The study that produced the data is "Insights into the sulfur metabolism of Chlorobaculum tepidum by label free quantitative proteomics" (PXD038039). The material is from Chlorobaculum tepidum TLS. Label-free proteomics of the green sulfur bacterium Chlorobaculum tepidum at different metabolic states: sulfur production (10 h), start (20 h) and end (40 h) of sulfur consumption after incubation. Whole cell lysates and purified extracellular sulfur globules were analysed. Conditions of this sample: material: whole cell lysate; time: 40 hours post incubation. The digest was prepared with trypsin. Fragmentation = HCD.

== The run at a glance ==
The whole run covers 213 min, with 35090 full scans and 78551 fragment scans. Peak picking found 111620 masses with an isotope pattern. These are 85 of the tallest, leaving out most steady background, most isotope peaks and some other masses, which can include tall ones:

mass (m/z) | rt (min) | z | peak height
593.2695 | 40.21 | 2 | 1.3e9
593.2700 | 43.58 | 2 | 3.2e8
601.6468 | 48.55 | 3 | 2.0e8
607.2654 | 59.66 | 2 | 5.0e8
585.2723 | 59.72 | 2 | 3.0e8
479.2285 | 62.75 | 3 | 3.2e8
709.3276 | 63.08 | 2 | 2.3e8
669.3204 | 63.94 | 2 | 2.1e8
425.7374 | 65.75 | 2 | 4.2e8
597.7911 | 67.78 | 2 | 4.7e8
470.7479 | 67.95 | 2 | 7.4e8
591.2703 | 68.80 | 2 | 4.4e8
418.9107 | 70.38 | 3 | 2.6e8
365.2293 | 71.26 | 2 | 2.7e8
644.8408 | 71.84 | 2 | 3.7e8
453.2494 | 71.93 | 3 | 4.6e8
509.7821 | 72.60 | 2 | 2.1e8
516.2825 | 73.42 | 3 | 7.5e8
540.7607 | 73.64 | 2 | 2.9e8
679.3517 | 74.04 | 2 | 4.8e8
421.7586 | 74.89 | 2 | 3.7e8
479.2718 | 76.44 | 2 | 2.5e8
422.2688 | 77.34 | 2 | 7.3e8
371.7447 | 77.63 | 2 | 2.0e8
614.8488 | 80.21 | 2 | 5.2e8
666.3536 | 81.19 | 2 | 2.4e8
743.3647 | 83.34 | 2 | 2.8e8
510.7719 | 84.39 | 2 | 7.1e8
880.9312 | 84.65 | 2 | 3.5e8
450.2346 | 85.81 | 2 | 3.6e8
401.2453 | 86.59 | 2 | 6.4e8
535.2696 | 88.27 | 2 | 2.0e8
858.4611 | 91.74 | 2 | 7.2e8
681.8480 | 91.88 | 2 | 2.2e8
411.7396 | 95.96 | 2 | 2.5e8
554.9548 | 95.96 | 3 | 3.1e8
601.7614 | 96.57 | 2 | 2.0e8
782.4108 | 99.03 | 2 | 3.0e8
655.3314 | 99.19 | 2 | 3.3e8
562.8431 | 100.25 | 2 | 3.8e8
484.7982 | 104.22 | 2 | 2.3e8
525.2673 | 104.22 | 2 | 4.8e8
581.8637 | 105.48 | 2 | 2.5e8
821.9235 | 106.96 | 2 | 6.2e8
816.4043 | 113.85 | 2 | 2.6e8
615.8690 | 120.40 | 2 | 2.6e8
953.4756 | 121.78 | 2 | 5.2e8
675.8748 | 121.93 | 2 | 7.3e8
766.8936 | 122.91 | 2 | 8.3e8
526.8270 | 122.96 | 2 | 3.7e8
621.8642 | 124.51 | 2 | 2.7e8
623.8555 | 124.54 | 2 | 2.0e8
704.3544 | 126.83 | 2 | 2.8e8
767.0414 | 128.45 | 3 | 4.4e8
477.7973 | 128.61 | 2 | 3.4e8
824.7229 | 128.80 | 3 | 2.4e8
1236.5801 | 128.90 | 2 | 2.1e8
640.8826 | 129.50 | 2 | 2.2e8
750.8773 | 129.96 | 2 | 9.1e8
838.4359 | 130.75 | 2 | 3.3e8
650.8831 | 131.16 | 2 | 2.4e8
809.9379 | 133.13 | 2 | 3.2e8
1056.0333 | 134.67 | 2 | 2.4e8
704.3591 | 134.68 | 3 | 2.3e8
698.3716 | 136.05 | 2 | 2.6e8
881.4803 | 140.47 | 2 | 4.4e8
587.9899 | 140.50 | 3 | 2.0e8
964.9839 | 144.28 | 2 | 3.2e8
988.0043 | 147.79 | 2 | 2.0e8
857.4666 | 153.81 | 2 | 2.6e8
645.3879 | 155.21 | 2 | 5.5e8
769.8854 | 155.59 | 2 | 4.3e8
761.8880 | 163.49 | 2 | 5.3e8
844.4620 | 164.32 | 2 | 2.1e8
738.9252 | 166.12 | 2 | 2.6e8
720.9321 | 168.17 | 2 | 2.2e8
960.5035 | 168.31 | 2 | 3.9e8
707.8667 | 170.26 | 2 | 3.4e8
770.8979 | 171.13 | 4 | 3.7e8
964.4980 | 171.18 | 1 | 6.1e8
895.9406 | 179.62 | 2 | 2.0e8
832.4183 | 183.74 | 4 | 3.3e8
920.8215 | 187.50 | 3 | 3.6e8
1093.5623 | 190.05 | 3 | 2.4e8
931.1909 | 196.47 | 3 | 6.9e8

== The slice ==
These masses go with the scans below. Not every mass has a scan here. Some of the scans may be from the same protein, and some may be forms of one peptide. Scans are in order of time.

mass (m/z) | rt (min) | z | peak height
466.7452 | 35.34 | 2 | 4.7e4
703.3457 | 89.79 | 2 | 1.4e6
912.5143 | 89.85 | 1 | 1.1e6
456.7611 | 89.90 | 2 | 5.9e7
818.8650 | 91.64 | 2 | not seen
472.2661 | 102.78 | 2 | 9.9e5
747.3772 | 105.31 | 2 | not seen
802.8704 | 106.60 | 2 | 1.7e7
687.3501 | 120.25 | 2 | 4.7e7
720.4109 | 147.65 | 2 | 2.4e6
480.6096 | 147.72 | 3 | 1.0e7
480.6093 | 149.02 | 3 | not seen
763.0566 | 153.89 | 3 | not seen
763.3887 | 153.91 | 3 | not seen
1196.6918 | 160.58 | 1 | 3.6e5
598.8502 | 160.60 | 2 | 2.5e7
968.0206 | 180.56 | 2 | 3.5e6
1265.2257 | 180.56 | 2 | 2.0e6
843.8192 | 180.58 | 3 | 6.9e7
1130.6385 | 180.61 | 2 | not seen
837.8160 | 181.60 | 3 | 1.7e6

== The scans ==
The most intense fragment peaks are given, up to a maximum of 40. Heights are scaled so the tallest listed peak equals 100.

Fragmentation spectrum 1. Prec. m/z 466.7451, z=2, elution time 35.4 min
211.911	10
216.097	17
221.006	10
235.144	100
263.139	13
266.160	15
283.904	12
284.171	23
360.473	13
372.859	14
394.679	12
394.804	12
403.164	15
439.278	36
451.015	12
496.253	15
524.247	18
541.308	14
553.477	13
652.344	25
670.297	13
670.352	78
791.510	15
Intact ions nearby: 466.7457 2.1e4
Interpreted peaks: 284.171 -> y(2) +HK, 541.308 -> y(5) +GSL, 670.352 -> y(6) +E, 263.139 -> b(2) +YV, 266.160 -> y(2)-H2O, 652.344 -> y(6)-H2O, 235.144 -> a(2)
Leading candidate: YVEGSLHK
Confidence: fairly confident, 90%
Close rivals: none found
Source protein: 30S ribosomal protein S1 (rpsA, Q8KFN4)

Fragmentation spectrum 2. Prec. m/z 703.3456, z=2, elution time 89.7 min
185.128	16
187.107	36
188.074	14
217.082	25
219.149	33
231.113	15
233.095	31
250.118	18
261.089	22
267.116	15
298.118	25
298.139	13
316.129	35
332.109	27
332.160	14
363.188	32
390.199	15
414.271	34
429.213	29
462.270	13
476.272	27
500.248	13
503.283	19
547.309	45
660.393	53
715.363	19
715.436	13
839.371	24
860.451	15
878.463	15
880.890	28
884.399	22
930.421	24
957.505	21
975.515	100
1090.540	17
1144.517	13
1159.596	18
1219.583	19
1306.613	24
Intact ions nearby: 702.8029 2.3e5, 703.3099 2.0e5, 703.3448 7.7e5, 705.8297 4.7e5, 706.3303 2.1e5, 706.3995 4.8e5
Interpreted peaks: 363.188 -> y(3) +SEK, 476.272 -> y(4) +L, 547.309 -> y(5) +A, 660.393 -> y(6) +I, 878.463 -> y(7) +W[Dioxidation], 975.515 -> y(8) +P, 1090.540 -> y(9) +D, 1219.583 -> y(10) +E, 1306.613 -> y(11) +S, 187.107 -> b(2) +VS, 930.421 -> b(8), 860.451 -> y(7)-H2O, 957.505 -> y(8)-H2O, 298.139 -> b(3)-H2O, 185.128 -> IA internal, 217.082 -> SE internal, 316.129 -> PW[Dioxidation] internal, 332.109 -> SED internal, 332.160 -> W[Dioxidation]I internal, 429.213 -> PW[Dioxidation]I internal, 500.248 -> PW[Dioxidation]IA internal
Leading candidate: VSEDPW[Dioxidation]IALSEK
Confidence: fairly confident, 90%
Close rivals: none found
Source protein: 30S ribosomal protein S1 (rpsA, Q8KFN4)

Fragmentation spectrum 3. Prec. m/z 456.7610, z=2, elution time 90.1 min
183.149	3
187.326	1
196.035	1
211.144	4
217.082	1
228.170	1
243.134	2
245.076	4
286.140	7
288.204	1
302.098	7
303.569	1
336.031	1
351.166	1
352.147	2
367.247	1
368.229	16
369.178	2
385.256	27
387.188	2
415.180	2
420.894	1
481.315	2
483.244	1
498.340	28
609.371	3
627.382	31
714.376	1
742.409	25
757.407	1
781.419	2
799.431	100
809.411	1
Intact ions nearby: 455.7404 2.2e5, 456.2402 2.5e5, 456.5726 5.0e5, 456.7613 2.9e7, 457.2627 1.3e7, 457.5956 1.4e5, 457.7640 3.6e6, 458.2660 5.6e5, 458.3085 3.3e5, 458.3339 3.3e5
Interpreted peaks: 288.204 -> y(2) +LR, 385.256 -> y(3) +P, 498.340 -> y(4) +L, 627.382 -> y(5) +E, 742.409 -> y(6) +D, 799.431 -> y(7) +G, 286.140 -> b(3) +IGD, 415.180 -> b(4) +E, 367.247 -> y(3)-H2O, 368.229 -> y(3)-NH3, 481.315 -> y(4)-NH3, 609.371 -> y(5)-H2O, 781.419 -> y(7)-H2O, 387.188 -> a(4), 183.149 -> LP-CO internal, 211.144 -> LP internal, 217.082 -> DE-CO internal, 243.134 -> EL internal, 245.076 -> DE internal, 302.098 -> GDE internal
Leading candidate: IGDELPLR
Confidence: confident, 99%
Close rivals: none found
Source protein: 30S ribosomal protein S1 (rpsA, Q8KFN4)

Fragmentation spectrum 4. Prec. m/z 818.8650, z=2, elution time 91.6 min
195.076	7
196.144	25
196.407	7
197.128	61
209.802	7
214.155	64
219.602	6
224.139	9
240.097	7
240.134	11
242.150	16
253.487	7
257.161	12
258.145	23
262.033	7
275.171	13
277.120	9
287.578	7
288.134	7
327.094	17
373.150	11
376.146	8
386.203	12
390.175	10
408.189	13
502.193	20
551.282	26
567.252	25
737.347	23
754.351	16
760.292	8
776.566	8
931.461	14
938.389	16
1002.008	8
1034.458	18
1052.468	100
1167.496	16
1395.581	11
Interpreted peaks: 275.171 -> y(2) +QK, 551.282 -> y(4) +FE, 737.347 -> y(6) +GE, 1052.468 -> y(8) +PW[Dioxidation], 1167.496 -> y(9) +D, 1395.581 -> y(11) +NN, 242.150 -> b(2) +QI, 257.161 -> y(2)-H2O, 258.145 -> y(2)-NH3, 386.203 -> y(3)-H2O, 938.389 -> y(7)-NH3, 1034.458 -> y(8)-H2O, 224.139 -> b(2)-H2O, 567.252 -> b(5)-H2O, 214.155 -> a(2), 277.120 -> EF internal, 373.150 -> PW[Dioxidation]G internal, 502.193 -> PW[Dioxidation]GE internal
Leading candidate: QINNDPW[Dioxidation]GEFEQK
Confidence: fairly confident, 90%
Close rivals: none found
Source protein: 30S ribosomal protein S1 (rpsA, Q8KFN4)

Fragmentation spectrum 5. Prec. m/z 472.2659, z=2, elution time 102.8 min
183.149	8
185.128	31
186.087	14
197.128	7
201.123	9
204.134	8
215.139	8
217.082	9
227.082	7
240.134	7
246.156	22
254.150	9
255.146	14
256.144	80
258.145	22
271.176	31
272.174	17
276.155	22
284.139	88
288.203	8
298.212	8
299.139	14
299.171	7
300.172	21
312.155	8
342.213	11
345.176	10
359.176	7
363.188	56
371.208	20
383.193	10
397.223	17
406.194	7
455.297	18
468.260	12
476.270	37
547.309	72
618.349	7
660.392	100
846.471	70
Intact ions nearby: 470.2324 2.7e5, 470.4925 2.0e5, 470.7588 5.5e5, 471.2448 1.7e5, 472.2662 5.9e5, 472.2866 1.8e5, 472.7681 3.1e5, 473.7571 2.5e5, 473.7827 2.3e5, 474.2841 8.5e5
Against scan 2, this peptide measures about 462.16 Da lighter. Recurring here: scan 2's y(3), y(4), y(5) and y(6). Moved by the same mass: that scan's b(8) to 468.260 (b(4) here).
Interpreted peaks: 276.155 -> y(2) +EK, 363.188 -> y(3) +S, 476.270 -> y(4) +L, 547.309 -> y(5) +A, 660.392 -> y(6) +I, 846.471 -> y(7) +W, 284.139 -> b(2) +PW, 397.223 -> b(3) +I, 468.260 -> b(4) +A, 258.145 -> y(2)-H2O, 345.176 -> y(3)-H2O, 256.144 -> a(2), 185.128 -> IA internal, 201.123 -> LS internal, 217.082 -> SE internal, 272.174 -> WI-CO internal, 298.212 -> IAL internal, 300.172 -> WI internal, 371.208 -> WIA internal
Leading candidate: PWIALSEK
Confidence: confident, 99%
Close rivals: none found
Source protein: 30S ribosomal protein S1 (rpsA, Q8KFN4)

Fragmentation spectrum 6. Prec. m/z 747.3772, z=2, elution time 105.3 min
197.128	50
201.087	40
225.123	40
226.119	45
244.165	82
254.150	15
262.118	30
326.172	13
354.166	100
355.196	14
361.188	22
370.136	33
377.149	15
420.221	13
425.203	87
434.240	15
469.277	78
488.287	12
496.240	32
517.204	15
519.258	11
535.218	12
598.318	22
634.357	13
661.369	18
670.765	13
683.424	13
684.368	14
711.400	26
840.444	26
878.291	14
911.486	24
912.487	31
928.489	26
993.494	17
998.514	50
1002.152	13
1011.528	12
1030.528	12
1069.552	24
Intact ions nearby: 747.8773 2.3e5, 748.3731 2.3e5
Interpreted peaks: 244.165 -> y(2) +PK, 469.277 -> y(4) +PQ, 598.318 -> y(5) +E, 711.400 -> y(6) +L, 840.444 -> y(7) +E, 911.486 -> y(8) +A, 998.514 -> y(9) +S, 1069.552 -> y(10) +A, 225.123 -> b(2) +[Glu->pyro-Glu]-EI, 354.166 -> b(3) +E, 425.203 -> b(4) +A, 496.240 -> b(5) +A, 355.196 -> y(3)-NH3, 197.128 -> a(2), 326.172 -> a(3), 201.087 -> EA internal, 226.119 -> PQ internal
Leading candidate: [Glu->pyro-Glu]-EIEAASAELEPQPK
Confidence: leaning, 75%
Close rivals: none found
Source protein: 30S ribosomal protein S1 (rpsA, Q8KFN4), if the peptide is right

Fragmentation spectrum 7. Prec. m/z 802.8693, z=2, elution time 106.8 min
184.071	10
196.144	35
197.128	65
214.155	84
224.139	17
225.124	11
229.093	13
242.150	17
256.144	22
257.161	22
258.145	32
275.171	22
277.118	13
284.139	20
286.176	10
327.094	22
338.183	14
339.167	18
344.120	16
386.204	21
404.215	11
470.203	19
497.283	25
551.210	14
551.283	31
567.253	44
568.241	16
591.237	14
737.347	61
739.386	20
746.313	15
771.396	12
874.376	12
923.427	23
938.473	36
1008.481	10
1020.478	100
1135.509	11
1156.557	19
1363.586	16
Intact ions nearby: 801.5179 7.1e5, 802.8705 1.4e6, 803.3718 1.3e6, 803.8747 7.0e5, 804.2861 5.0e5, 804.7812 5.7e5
Against scan 4, this peptide measures about 31.99 Da lighter. The peaks in common include that scan's b(2), y(2), y(4) and y(6). Shifted by that mass: that scan's y(8) to 1020.478, y(9) to 1135.509, y(11) to 1363.586.
Interpreted peaks: 275.171 -> y(2) +QK, 404.215 -> y(3) +E, 551.283 -> y(4) +F, 737.347 -> y(6) +GE, 923.427 -> y(7) +W, 1020.478 -> y(8) +P, 1135.509 -> y(9) +D, 1363.586 -> y(11) +NN, 242.150 -> b(2) +QI, 257.161 -> y(2)-H2O, 258.145 -> y(2)-NH3, 386.204 -> y(3)-H2O, 224.139 -> b(2)-H2O, 225.124 -> b(2)-NH3, 338.183 -> b(3)-H2O, 339.167 -> b(3)-NH3, 567.253 -> b(5)-H2O, 568.241 -> b(5)-NH3, 214.155 -> a(2), 229.093 -> NN internal, 256.144 -> PW-CO internal, 277.118 -> EF internal, 284.139 -> PW internal, 344.120 -> NND internal, 470.203 -> PWGE internal, 746.313 -> PWGEFE internal
Leading candidate: QINNDPWGEFEQK
Confidence: confident, 99%
Close rivals: none found
Source protein: 30S ribosomal protein S1 (rpsA, Q8KFN4)

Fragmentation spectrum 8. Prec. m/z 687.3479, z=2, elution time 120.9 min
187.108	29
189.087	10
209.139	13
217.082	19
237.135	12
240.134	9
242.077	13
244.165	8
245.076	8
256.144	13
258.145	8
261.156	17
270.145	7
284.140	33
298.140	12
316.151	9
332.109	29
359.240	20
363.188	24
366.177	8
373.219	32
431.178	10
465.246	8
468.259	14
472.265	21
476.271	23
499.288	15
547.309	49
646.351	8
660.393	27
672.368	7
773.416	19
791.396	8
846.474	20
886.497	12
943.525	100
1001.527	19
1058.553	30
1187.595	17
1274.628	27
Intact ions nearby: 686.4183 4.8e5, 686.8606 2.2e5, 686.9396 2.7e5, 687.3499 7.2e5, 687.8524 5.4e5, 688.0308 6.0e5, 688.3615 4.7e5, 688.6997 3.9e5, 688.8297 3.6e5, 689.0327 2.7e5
Compared with scan 2, this peptide measures about 32.00 Da lighter. Recurring here: scan 2's b(2), y(3), y(4), y(5) and y(6). Shifted by that mass: that scan's y(7) to 846.474, y(8) to 943.525, y(9) to 1058.553, y(10) to 1187.595, y(11) to 1274.628.
Interpreted peaks: 363.188 -> y(3) +SEK, 476.271 -> y(4) +L, 547.309 -> y(5) +A, 660.393 -> y(6) +I, 846.474 -> y(7) +W, 943.525 -> y(8) +P, 472.265 -> y(8)(2+), 1058.553 -> y(9) +D, 1187.595 -> y(10) +E, 1274.628 -> y(11) +S, 187.108 -> b(2) +VS, 316.151 -> b(3) +E, 431.178 -> b(4) +D, 258.145 -> y(2)-H2O, 298.140 -> b(3)-H2O, 189.087 -> SE-CO internal, 217.082 -> SE internal, 245.076 -> ED internal, 256.144 -> PW-CO internal, 284.140 -> PW internal, 332.109 -> SED internal, 468.259 -> PWIA internal
Leading candidate: VSEDPWIALSEK
Confidence: confident, 99%
Close rivals: none found
Source protein: 30S ribosomal protein S1 (rpsA, Q8KFN4)

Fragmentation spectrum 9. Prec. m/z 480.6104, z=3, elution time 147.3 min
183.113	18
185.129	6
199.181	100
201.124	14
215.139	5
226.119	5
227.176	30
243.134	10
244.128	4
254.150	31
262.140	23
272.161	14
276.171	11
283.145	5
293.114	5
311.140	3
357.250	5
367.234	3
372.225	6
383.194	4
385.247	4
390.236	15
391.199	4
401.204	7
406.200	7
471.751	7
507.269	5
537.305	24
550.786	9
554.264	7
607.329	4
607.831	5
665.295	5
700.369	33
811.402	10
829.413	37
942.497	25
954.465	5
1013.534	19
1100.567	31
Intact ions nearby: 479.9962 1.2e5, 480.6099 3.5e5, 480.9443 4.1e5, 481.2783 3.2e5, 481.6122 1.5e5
Interpreted peaks: 262.140 -> y(2) +DK, 390.236 -> y(3) +K, 537.305 -> y(4) +F, 700.369 -> y(5) +Y, 829.413 -> y(6) +E, 942.497 -> y(7) +L, 471.751 -> y(7)(2+), 1013.534 -> y(8) +A, 507.269 -> y(8)(2+), 1100.567 -> y(9) +S, 550.786 -> y(9)(2+), 607.329 -> y(10)(2+) +L, 227.176 -> b(2) +II, 244.128 -> y(2)-H2O, 372.225 -> y(3)-H2O, 811.402 -> y(6)-H2O, 406.200 -> y(6)-H2O(2+), 199.181 -> a(2), 183.113 -> LS-H2O internal, 185.129 -> AL internal, 201.124 -> LS internal, 215.139 -> LE-CO internal, 243.134 -> LE internal, 254.150 -> LSA-H2O internal, 272.161 -> LSA internal, 276.171 -> FK internal, 283.145 -> YF-CO internal, 293.114 -> EY internal, 311.140 -> YF internal, 385.247 -> ILSA internal, 391.199 -> FKD internal, 401.204 -> SALE internal, 554.264 -> YFKD internal, 607.831 -> y(10)(2+) iso1
Leading candidate: IILSALEYFKDK
Confidence: confident, 99%
Close rivals: none found
Source protein: 30S ribosomal protein S1 (rpsA, Q8KFN4)

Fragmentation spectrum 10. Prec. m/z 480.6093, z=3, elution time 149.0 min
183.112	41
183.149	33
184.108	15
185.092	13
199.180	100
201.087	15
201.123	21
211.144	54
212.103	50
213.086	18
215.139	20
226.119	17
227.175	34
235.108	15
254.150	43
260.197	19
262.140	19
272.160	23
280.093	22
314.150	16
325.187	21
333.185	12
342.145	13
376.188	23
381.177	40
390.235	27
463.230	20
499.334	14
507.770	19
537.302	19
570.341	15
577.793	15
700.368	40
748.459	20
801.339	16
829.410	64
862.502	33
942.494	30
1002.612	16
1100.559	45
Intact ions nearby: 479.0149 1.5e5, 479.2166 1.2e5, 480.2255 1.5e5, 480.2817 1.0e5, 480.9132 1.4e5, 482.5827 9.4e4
The same precursor as scan 9, but 2 min later. Recurring here: that scan's b(2), y(2), y(3), y(4), y(5), y(6), y(7) and y(9).
Interpreted peaks: 262.140 -> y(2) +DK, 390.235 -> y(3) +K, 537.302 -> y(4) +F, 700.368 -> y(5) +Y, 829.410 -> y(6) +E, 942.494 -> y(7) +L, 1100.559 -> y(9) +SA, 227.175 -> b(2) +II, 199.180 -> a(2), 254.150 -> LSA-H2O internal, 272.160 -> LSA internal
Leading candidate: IILSALEYFKDK
Confidence: confident, 99%
Close rivals: none found
Source protein: 30S ribosomal protein S1 (rpsA, Q8KFN4)

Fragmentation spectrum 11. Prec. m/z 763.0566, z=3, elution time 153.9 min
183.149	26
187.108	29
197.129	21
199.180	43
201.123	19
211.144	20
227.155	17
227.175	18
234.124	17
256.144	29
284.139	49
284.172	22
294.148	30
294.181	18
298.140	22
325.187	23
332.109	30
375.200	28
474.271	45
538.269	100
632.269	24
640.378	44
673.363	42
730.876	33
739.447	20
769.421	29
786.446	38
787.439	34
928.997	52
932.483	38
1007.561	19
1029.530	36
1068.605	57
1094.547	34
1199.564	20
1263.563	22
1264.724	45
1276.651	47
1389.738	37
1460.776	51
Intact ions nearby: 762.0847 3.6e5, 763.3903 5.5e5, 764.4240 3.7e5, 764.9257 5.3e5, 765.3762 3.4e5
Against scan 8, the neutral mass is about 913.47 Da heavier. Shared peaks include that scan's b(2). Moved by the same mass, divided by the ion's charge: that scan's y(3) to 1276.651 (y(11) here), y(4) to 1389.738 (y(12) here), y(5) to 1460.776 (y(13) here), y(8)(2+) to 928.997 (y(16)(2+) here).
Interpreted peaks: 284.172 -> y(2) +HK, 769.421 -> y(7), 932.483 -> y(8) +Y, 1276.651 -> y(11) +SEK, 1389.738 -> y(12) +L, 1460.776 -> y(13) +A, 787.439 -> y(14)(2+) +I, 928.997 -> y(16)(2+) +PW, 1094.547 -> y(19)(2+) +SED, 187.108 -> b(2) +VS, 298.140 -> b(3)-H2O, 332.109 -> SED internal
Leading candidate: VSEDPWIALSEKYVEGSLHK
Confidence: confident, 98%
Close rivals: none found
Source protein: 30S ribosomal protein S1 (rpsA, Q8KFN4)
Likely co-fragmented peptide: NFPVSELVPLASPR (2+), giving 640.378 -> y(6), 739.447 -> y(7), 1068.605 -> y(10), 1264.724 -> y(12)

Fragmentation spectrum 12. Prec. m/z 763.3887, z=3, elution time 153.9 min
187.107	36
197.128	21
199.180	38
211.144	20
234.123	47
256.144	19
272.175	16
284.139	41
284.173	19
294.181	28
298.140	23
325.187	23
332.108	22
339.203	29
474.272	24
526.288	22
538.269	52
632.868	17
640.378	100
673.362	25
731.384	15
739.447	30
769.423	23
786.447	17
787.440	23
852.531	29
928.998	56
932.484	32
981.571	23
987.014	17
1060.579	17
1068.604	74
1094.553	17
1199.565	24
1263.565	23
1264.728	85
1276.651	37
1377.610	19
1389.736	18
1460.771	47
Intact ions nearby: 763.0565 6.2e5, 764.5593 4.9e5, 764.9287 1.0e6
Interpreted peaks: 284.173 -> y(2) +HK, 769.423 -> y(7), 932.484 -> y(8) +Y, 1060.579 -> y(9) +K, 1276.651 -> y(11) +SE, 1389.736 -> y(12) +L, 1460.771 -> y(13) +A, 787.440 -> y(14)(2+) +I, 928.998 -> y(16)(2+) +PW, 1094.553 -> y(19)(2+) +SED, 187.107 -> b(2) +VS, 298.140 -> b(3)-H2O, 332.108 -> SED internal
Leading candidate: VSEDPWIALSEKYVEGSLHK via the M+1 peak
Confidence: fairly confident, 90%
Close rivals: none found
Source protein: 30S ribosomal protein S1 (rpsA, Q8KFN4)

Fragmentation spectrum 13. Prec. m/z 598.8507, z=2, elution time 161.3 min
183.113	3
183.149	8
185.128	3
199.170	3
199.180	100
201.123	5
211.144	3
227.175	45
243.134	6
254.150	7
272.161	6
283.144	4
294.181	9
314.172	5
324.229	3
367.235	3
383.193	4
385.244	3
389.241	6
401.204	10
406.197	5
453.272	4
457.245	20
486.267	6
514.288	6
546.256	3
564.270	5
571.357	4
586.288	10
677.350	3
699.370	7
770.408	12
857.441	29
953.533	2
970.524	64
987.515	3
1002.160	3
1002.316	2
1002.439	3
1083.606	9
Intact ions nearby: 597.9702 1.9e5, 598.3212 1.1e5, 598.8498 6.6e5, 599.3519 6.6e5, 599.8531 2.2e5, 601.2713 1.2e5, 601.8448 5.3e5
Compared with scan 10, this peptide measures about 243.12 Da lighter. The peaks in common include scan 10's b(2). Moved by the same mass: scan 10's y(4) to 294.181 (y(2) here), y(5) to 457.245 (y(3) here), y(6) to 586.288 (y(4) here), y(7) to 699.370 (y(5) here), y(9) to 857.441 (y(7) here).
Interpreted peaks: 294.181 -> y(2) +FK, 457.245 -> y(3) +Y, 586.288 -> y(4) +E, 699.370 -> y(5) +L, 770.408 -> y(6) +A, 857.441 -> y(7) +S, 970.524 -> y(8) +L, 1083.606 -> y(9) +I, 227.175 -> b(2) +II, 199.180 -> a(2), 183.113 -> LS-H2O internal, 185.128 -> AL internal, 201.123 -> LS internal, 243.134 -> LE internal, 254.150 -> LSA-H2O internal, 272.161 -> LSA internal, 314.172 -> ALE internal, 385.244 -> ILSA internal, 401.204 -> SALE internal, 406.197 -> LEY internal
Leading candidate: IILSALEYFK
Confidence: confident, 99%
Close rivals: none found
Source protein: 30S ribosomal protein S1 (rpsA, Q8KFN4)

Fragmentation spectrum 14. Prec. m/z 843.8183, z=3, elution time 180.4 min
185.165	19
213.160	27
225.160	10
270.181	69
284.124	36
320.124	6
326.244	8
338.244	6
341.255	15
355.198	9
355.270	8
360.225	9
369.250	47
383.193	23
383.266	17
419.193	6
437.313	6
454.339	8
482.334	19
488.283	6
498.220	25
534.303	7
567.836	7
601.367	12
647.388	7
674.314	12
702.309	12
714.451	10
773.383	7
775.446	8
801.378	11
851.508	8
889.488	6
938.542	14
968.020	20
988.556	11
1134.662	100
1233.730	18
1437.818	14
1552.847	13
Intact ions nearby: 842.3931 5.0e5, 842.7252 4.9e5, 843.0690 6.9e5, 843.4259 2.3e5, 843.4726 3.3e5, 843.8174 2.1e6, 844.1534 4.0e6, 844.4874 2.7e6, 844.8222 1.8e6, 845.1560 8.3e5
Interpreted peaks: 360.225 -> y(4), 488.283 -> y(5) +Q, 601.367 -> y(6) +L, 714.451 -> y(7) +L, 851.508 -> y(8) +H, 938.542 -> y(9) +S, 1134.662 -> y(11) +PV, 567.836 -> y(11)(2+), 1233.730 -> y(12) +V, 1437.818 -> y(14) +GF, 1552.847 -> y(15) +D, 968.020 -> y(19)(2+), 270.181 -> b(3) +GVI, 369.250 -> b(4) +V, 482.334 -> b(5) +I, 341.255 -> a(4), 454.339 -> a(5), 185.165 -> VI-CO internal, 213.160 -> VI internal, 284.124 -> PGE internal, 320.124 -> DGF internal, 326.244 -> IVI internal, 383.193 -> PGEV internal, 419.193 -> VDGF internal, 498.220 -> PGEVD internal, 534.303 -> PVSHL internal, 647.388 -> PVSHLL internal
Leading candidate: GVIVILPGEVDGFVPVSHLLQGGVK
Confidence: confident, 99%
Close rivals: none found
Source protein: 30S ribosomal protein S1 (rpsA, Q8KFN4)

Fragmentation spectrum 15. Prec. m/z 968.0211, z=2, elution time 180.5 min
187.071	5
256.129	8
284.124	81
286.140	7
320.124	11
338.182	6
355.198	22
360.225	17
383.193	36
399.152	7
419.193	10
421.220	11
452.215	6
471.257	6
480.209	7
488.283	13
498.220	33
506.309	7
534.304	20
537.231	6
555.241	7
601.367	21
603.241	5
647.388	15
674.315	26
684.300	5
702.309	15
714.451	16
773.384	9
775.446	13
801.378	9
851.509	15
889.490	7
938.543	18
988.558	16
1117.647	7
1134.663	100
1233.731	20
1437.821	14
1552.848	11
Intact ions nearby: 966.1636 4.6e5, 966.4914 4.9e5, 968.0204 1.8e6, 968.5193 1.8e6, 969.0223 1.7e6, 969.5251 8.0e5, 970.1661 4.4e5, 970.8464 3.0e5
Compared with scan 14, the neutral mass is about 594.41 Da lighter. The two peak together, so the shorter may have broken off the longer in the ion source. Recurring here: scan 14's y(6), y(7), y(8), y(9), y(11), y(12), y(14) and y(15).
Interpreted peaks: 360.225 -> y(4), 488.283 -> y(5) +Q, 601.367 -> y(6) +L, 714.451 -> y(7) +L, 851.509 -> y(8) +H, 938.543 -> y(9) +S, 1134.663 -> y(11) +PV, 1233.731 -> y(12) +V, 1437.821 -> y(14) +GF, 1552.848 -> y(15) +D, 284.124 -> b(3) +PGE, 383.193 -> b(4) +V, 498.220 -> b(5) +D, 555.241 -> b(6) +G, 702.309 -> b(7) +F, 801.378 -> b(8) +V, 471.257 -> y(5)-NH3, 480.209 -> b(5)-H2O, 537.231 -> b(6)-H2O, 684.300 -> b(7)-H2O, 256.129 -> a(3), 355.198 -> a(4), 674.315 -> a(7), 773.384 -> a(8), 187.071 -> GE internal, 286.140 -> GEV internal, 320.124 -> DGF internal, 338.182 -> SHL internal, 419.193 -> VDGF internal, 421.220 -> PVSH internal, 534.304 -> PVSHL internal, 647.388 -> PVSHLL internal
Leading candidate: PGEVDGFVPVSHLLQGGVK
Confidence: confident, 99%
Close rivals: none found
Source protein: 30S ribosomal protein S1 (rpsA, Q8KFN4)

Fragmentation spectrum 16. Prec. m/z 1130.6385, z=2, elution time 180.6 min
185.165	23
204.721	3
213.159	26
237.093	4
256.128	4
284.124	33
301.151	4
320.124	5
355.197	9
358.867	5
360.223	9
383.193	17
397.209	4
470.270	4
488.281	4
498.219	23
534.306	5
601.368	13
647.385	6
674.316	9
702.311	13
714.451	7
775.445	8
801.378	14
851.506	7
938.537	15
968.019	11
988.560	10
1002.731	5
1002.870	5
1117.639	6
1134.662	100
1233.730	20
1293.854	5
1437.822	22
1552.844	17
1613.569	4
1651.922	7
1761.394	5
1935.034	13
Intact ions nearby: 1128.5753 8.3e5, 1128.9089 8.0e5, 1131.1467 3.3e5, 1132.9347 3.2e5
Against scan 14, this peptide measures about 269.17 Da lighter. Shared peaks include that scan's y(7), y(8), y(9), y(11), y(12), y(14), y(15) and y(19)(2+). Moved by the same mass: scan 14's b(5) to 213.159 (b(2) here).
Interpreted peaks: 360.223 -> y(4), 488.281 -> y(5) +Q, 601.368 -> y(6) +L, 714.451 -> y(7) +L, 851.506 -> y(8) +H, 938.537 -> y(9) +S, 1134.662 -> y(11) +PV, 1233.730 -> y(12) +V, 1437.822 -> y(14) +GF, 1552.844 -> y(15) +D, 1651.922 -> y(16) +V, 1935.034 -> y(19) +PGE, 968.019 -> y(19)(2+), 213.159 -> b(2) +VI, 1117.639 -> y(11)-NH3, 185.165 -> a(2), 284.124 -> PGE internal, 320.124 -> DGF internal, 383.193 -> PGEV internal, 397.209 -> LPGE internal, 498.219 -> PGEVD internal, 534.306 -> PVSHL internal, 647.385 -> PVSHLL internal
Leading candidate: VILPGEVDGFVPVSHLLQGGVK
Confidence: confident, 99%
Close rivals: none found
Source protein: 30S ribosomal protein S1 (rpsA, Q8KFN4)

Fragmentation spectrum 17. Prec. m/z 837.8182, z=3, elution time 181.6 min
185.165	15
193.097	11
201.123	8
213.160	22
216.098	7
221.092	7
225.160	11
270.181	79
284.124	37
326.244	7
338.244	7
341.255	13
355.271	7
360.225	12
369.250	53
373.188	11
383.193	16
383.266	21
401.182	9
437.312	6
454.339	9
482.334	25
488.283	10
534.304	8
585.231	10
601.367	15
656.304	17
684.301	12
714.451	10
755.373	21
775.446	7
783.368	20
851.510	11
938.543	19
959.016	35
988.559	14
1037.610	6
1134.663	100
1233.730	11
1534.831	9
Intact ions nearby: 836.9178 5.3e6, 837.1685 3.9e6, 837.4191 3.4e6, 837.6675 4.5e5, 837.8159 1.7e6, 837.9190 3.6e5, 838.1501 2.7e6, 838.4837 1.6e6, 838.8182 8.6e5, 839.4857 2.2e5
Against scan 14, the neutral mass is about 18.00 Da lighter. The peaks in common include that scan's y(4), y(5), y(6), y(7), y(8), y(9), y(11) and y(12). Shifted by that mass, divided by the ion's charge: scan 14's y(15) to 1534.831, y(19)(2+) to 959.016.
Interpreted peaks: 360.225 -> y(4), 488.283 -> y(5) +Q, 601.367 -> y(6) +L, 714.451 -> y(7) +L, 851.510 -> y(8) +H, 938.543 -> y(9) +S, 1037.610 -> y(10) +V, 1134.663 -> y(11) +P, 1233.730 -> y(12) +V, 1534.831 -> y(15) +D[Dehydrated]GF, 959.016 -> y(19)(2+), 270.181 -> b(3) +GVI, 369.250 -> b(4) +V, 482.334 -> b(5) +I, 341.255 -> a(4), 454.339 -> a(5), 185.165 -> VI-CO internal, 213.160 -> VI internal, 284.124 -> PGE internal, 326.244 -> IVI internal, 383.193 -> PGEV internal, 401.182 -> VD[Dehydrated]GF internal, 534.304 -> PVSHL internal
Leading candidate: GVIVILPGEVD[Dehydrated]GFVPVSHLLQGGVK
Confidence: leaning, 70%
Close rivals: GVIVILPGE[Dehydrated]VDGFVPVSHLLQGGVK (doubtful, 10%)
Source protein: 30S ribosomal protein S1 (rpsA, Q8KFN4)

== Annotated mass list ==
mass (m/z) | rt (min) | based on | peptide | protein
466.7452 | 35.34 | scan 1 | YVEGSLHK | rpsA
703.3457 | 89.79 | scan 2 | VSEDPW[Dioxidation]IALSEK | rpsA
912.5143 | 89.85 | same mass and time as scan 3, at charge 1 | IGDELPLR | rpsA
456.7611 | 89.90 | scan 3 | IGDELPLR | rpsA
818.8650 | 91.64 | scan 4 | QINNDPW[Dioxidation]GEFEQK | rpsA
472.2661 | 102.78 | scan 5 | PWIALSEK | rpsA
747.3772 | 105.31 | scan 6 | [Glu->pyro-Glu]-EIEAASAELEPQPK (uncertain) | rpsA, if the peptide is right
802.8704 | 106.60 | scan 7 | QINNDPWGEFEQK | rpsA
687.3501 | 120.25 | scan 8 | VSEDPWIALSEK | rpsA
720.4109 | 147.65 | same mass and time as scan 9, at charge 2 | IILSALEYFKDK | rpsA
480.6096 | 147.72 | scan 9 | IILSALEYFKDK | rpsA
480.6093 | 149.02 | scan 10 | IILSALEYFKDK | rpsA
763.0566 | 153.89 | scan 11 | VSEDPWIALSEKYVEGSLHK | rpsA
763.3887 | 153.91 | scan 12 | VSEDPWIALSEKYVEGSLHK via the M+1 peak | rpsA
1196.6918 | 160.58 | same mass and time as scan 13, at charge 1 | IILSALEYFK | rpsA
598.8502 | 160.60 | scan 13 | IILSALEYFK | rpsA
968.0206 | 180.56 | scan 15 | PGEVDGFVPVSHLLQGGVK | rpsA
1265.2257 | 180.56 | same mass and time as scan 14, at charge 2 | GVIVILPGEVDGFVPVSHLLQGGVK | rpsA
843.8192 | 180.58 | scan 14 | GVIVILPGEVDGFVPVSHLLQGGVK | rpsA
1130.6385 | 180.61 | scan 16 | VILPGEVDGFVPVSHLLQGGVK | rpsA
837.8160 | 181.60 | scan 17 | GVIVILPGEVD[Dehydrated]GFVPVSHLLQGGVK (site uncertain) | rpsA

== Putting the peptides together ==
- Scans 1, 2, 3, 4, 5, 7, 8, 9, 10, 11, 12, 13, 14, 15, 16 and 17: 11 peptides of 30S ribosomal protein S1 (rpsA, Q8KFN4). These scans cover residues 340-359, 426-438, 456-480, 488-495 and 506-517 of its 550 residues. Scan 6 may belong here too.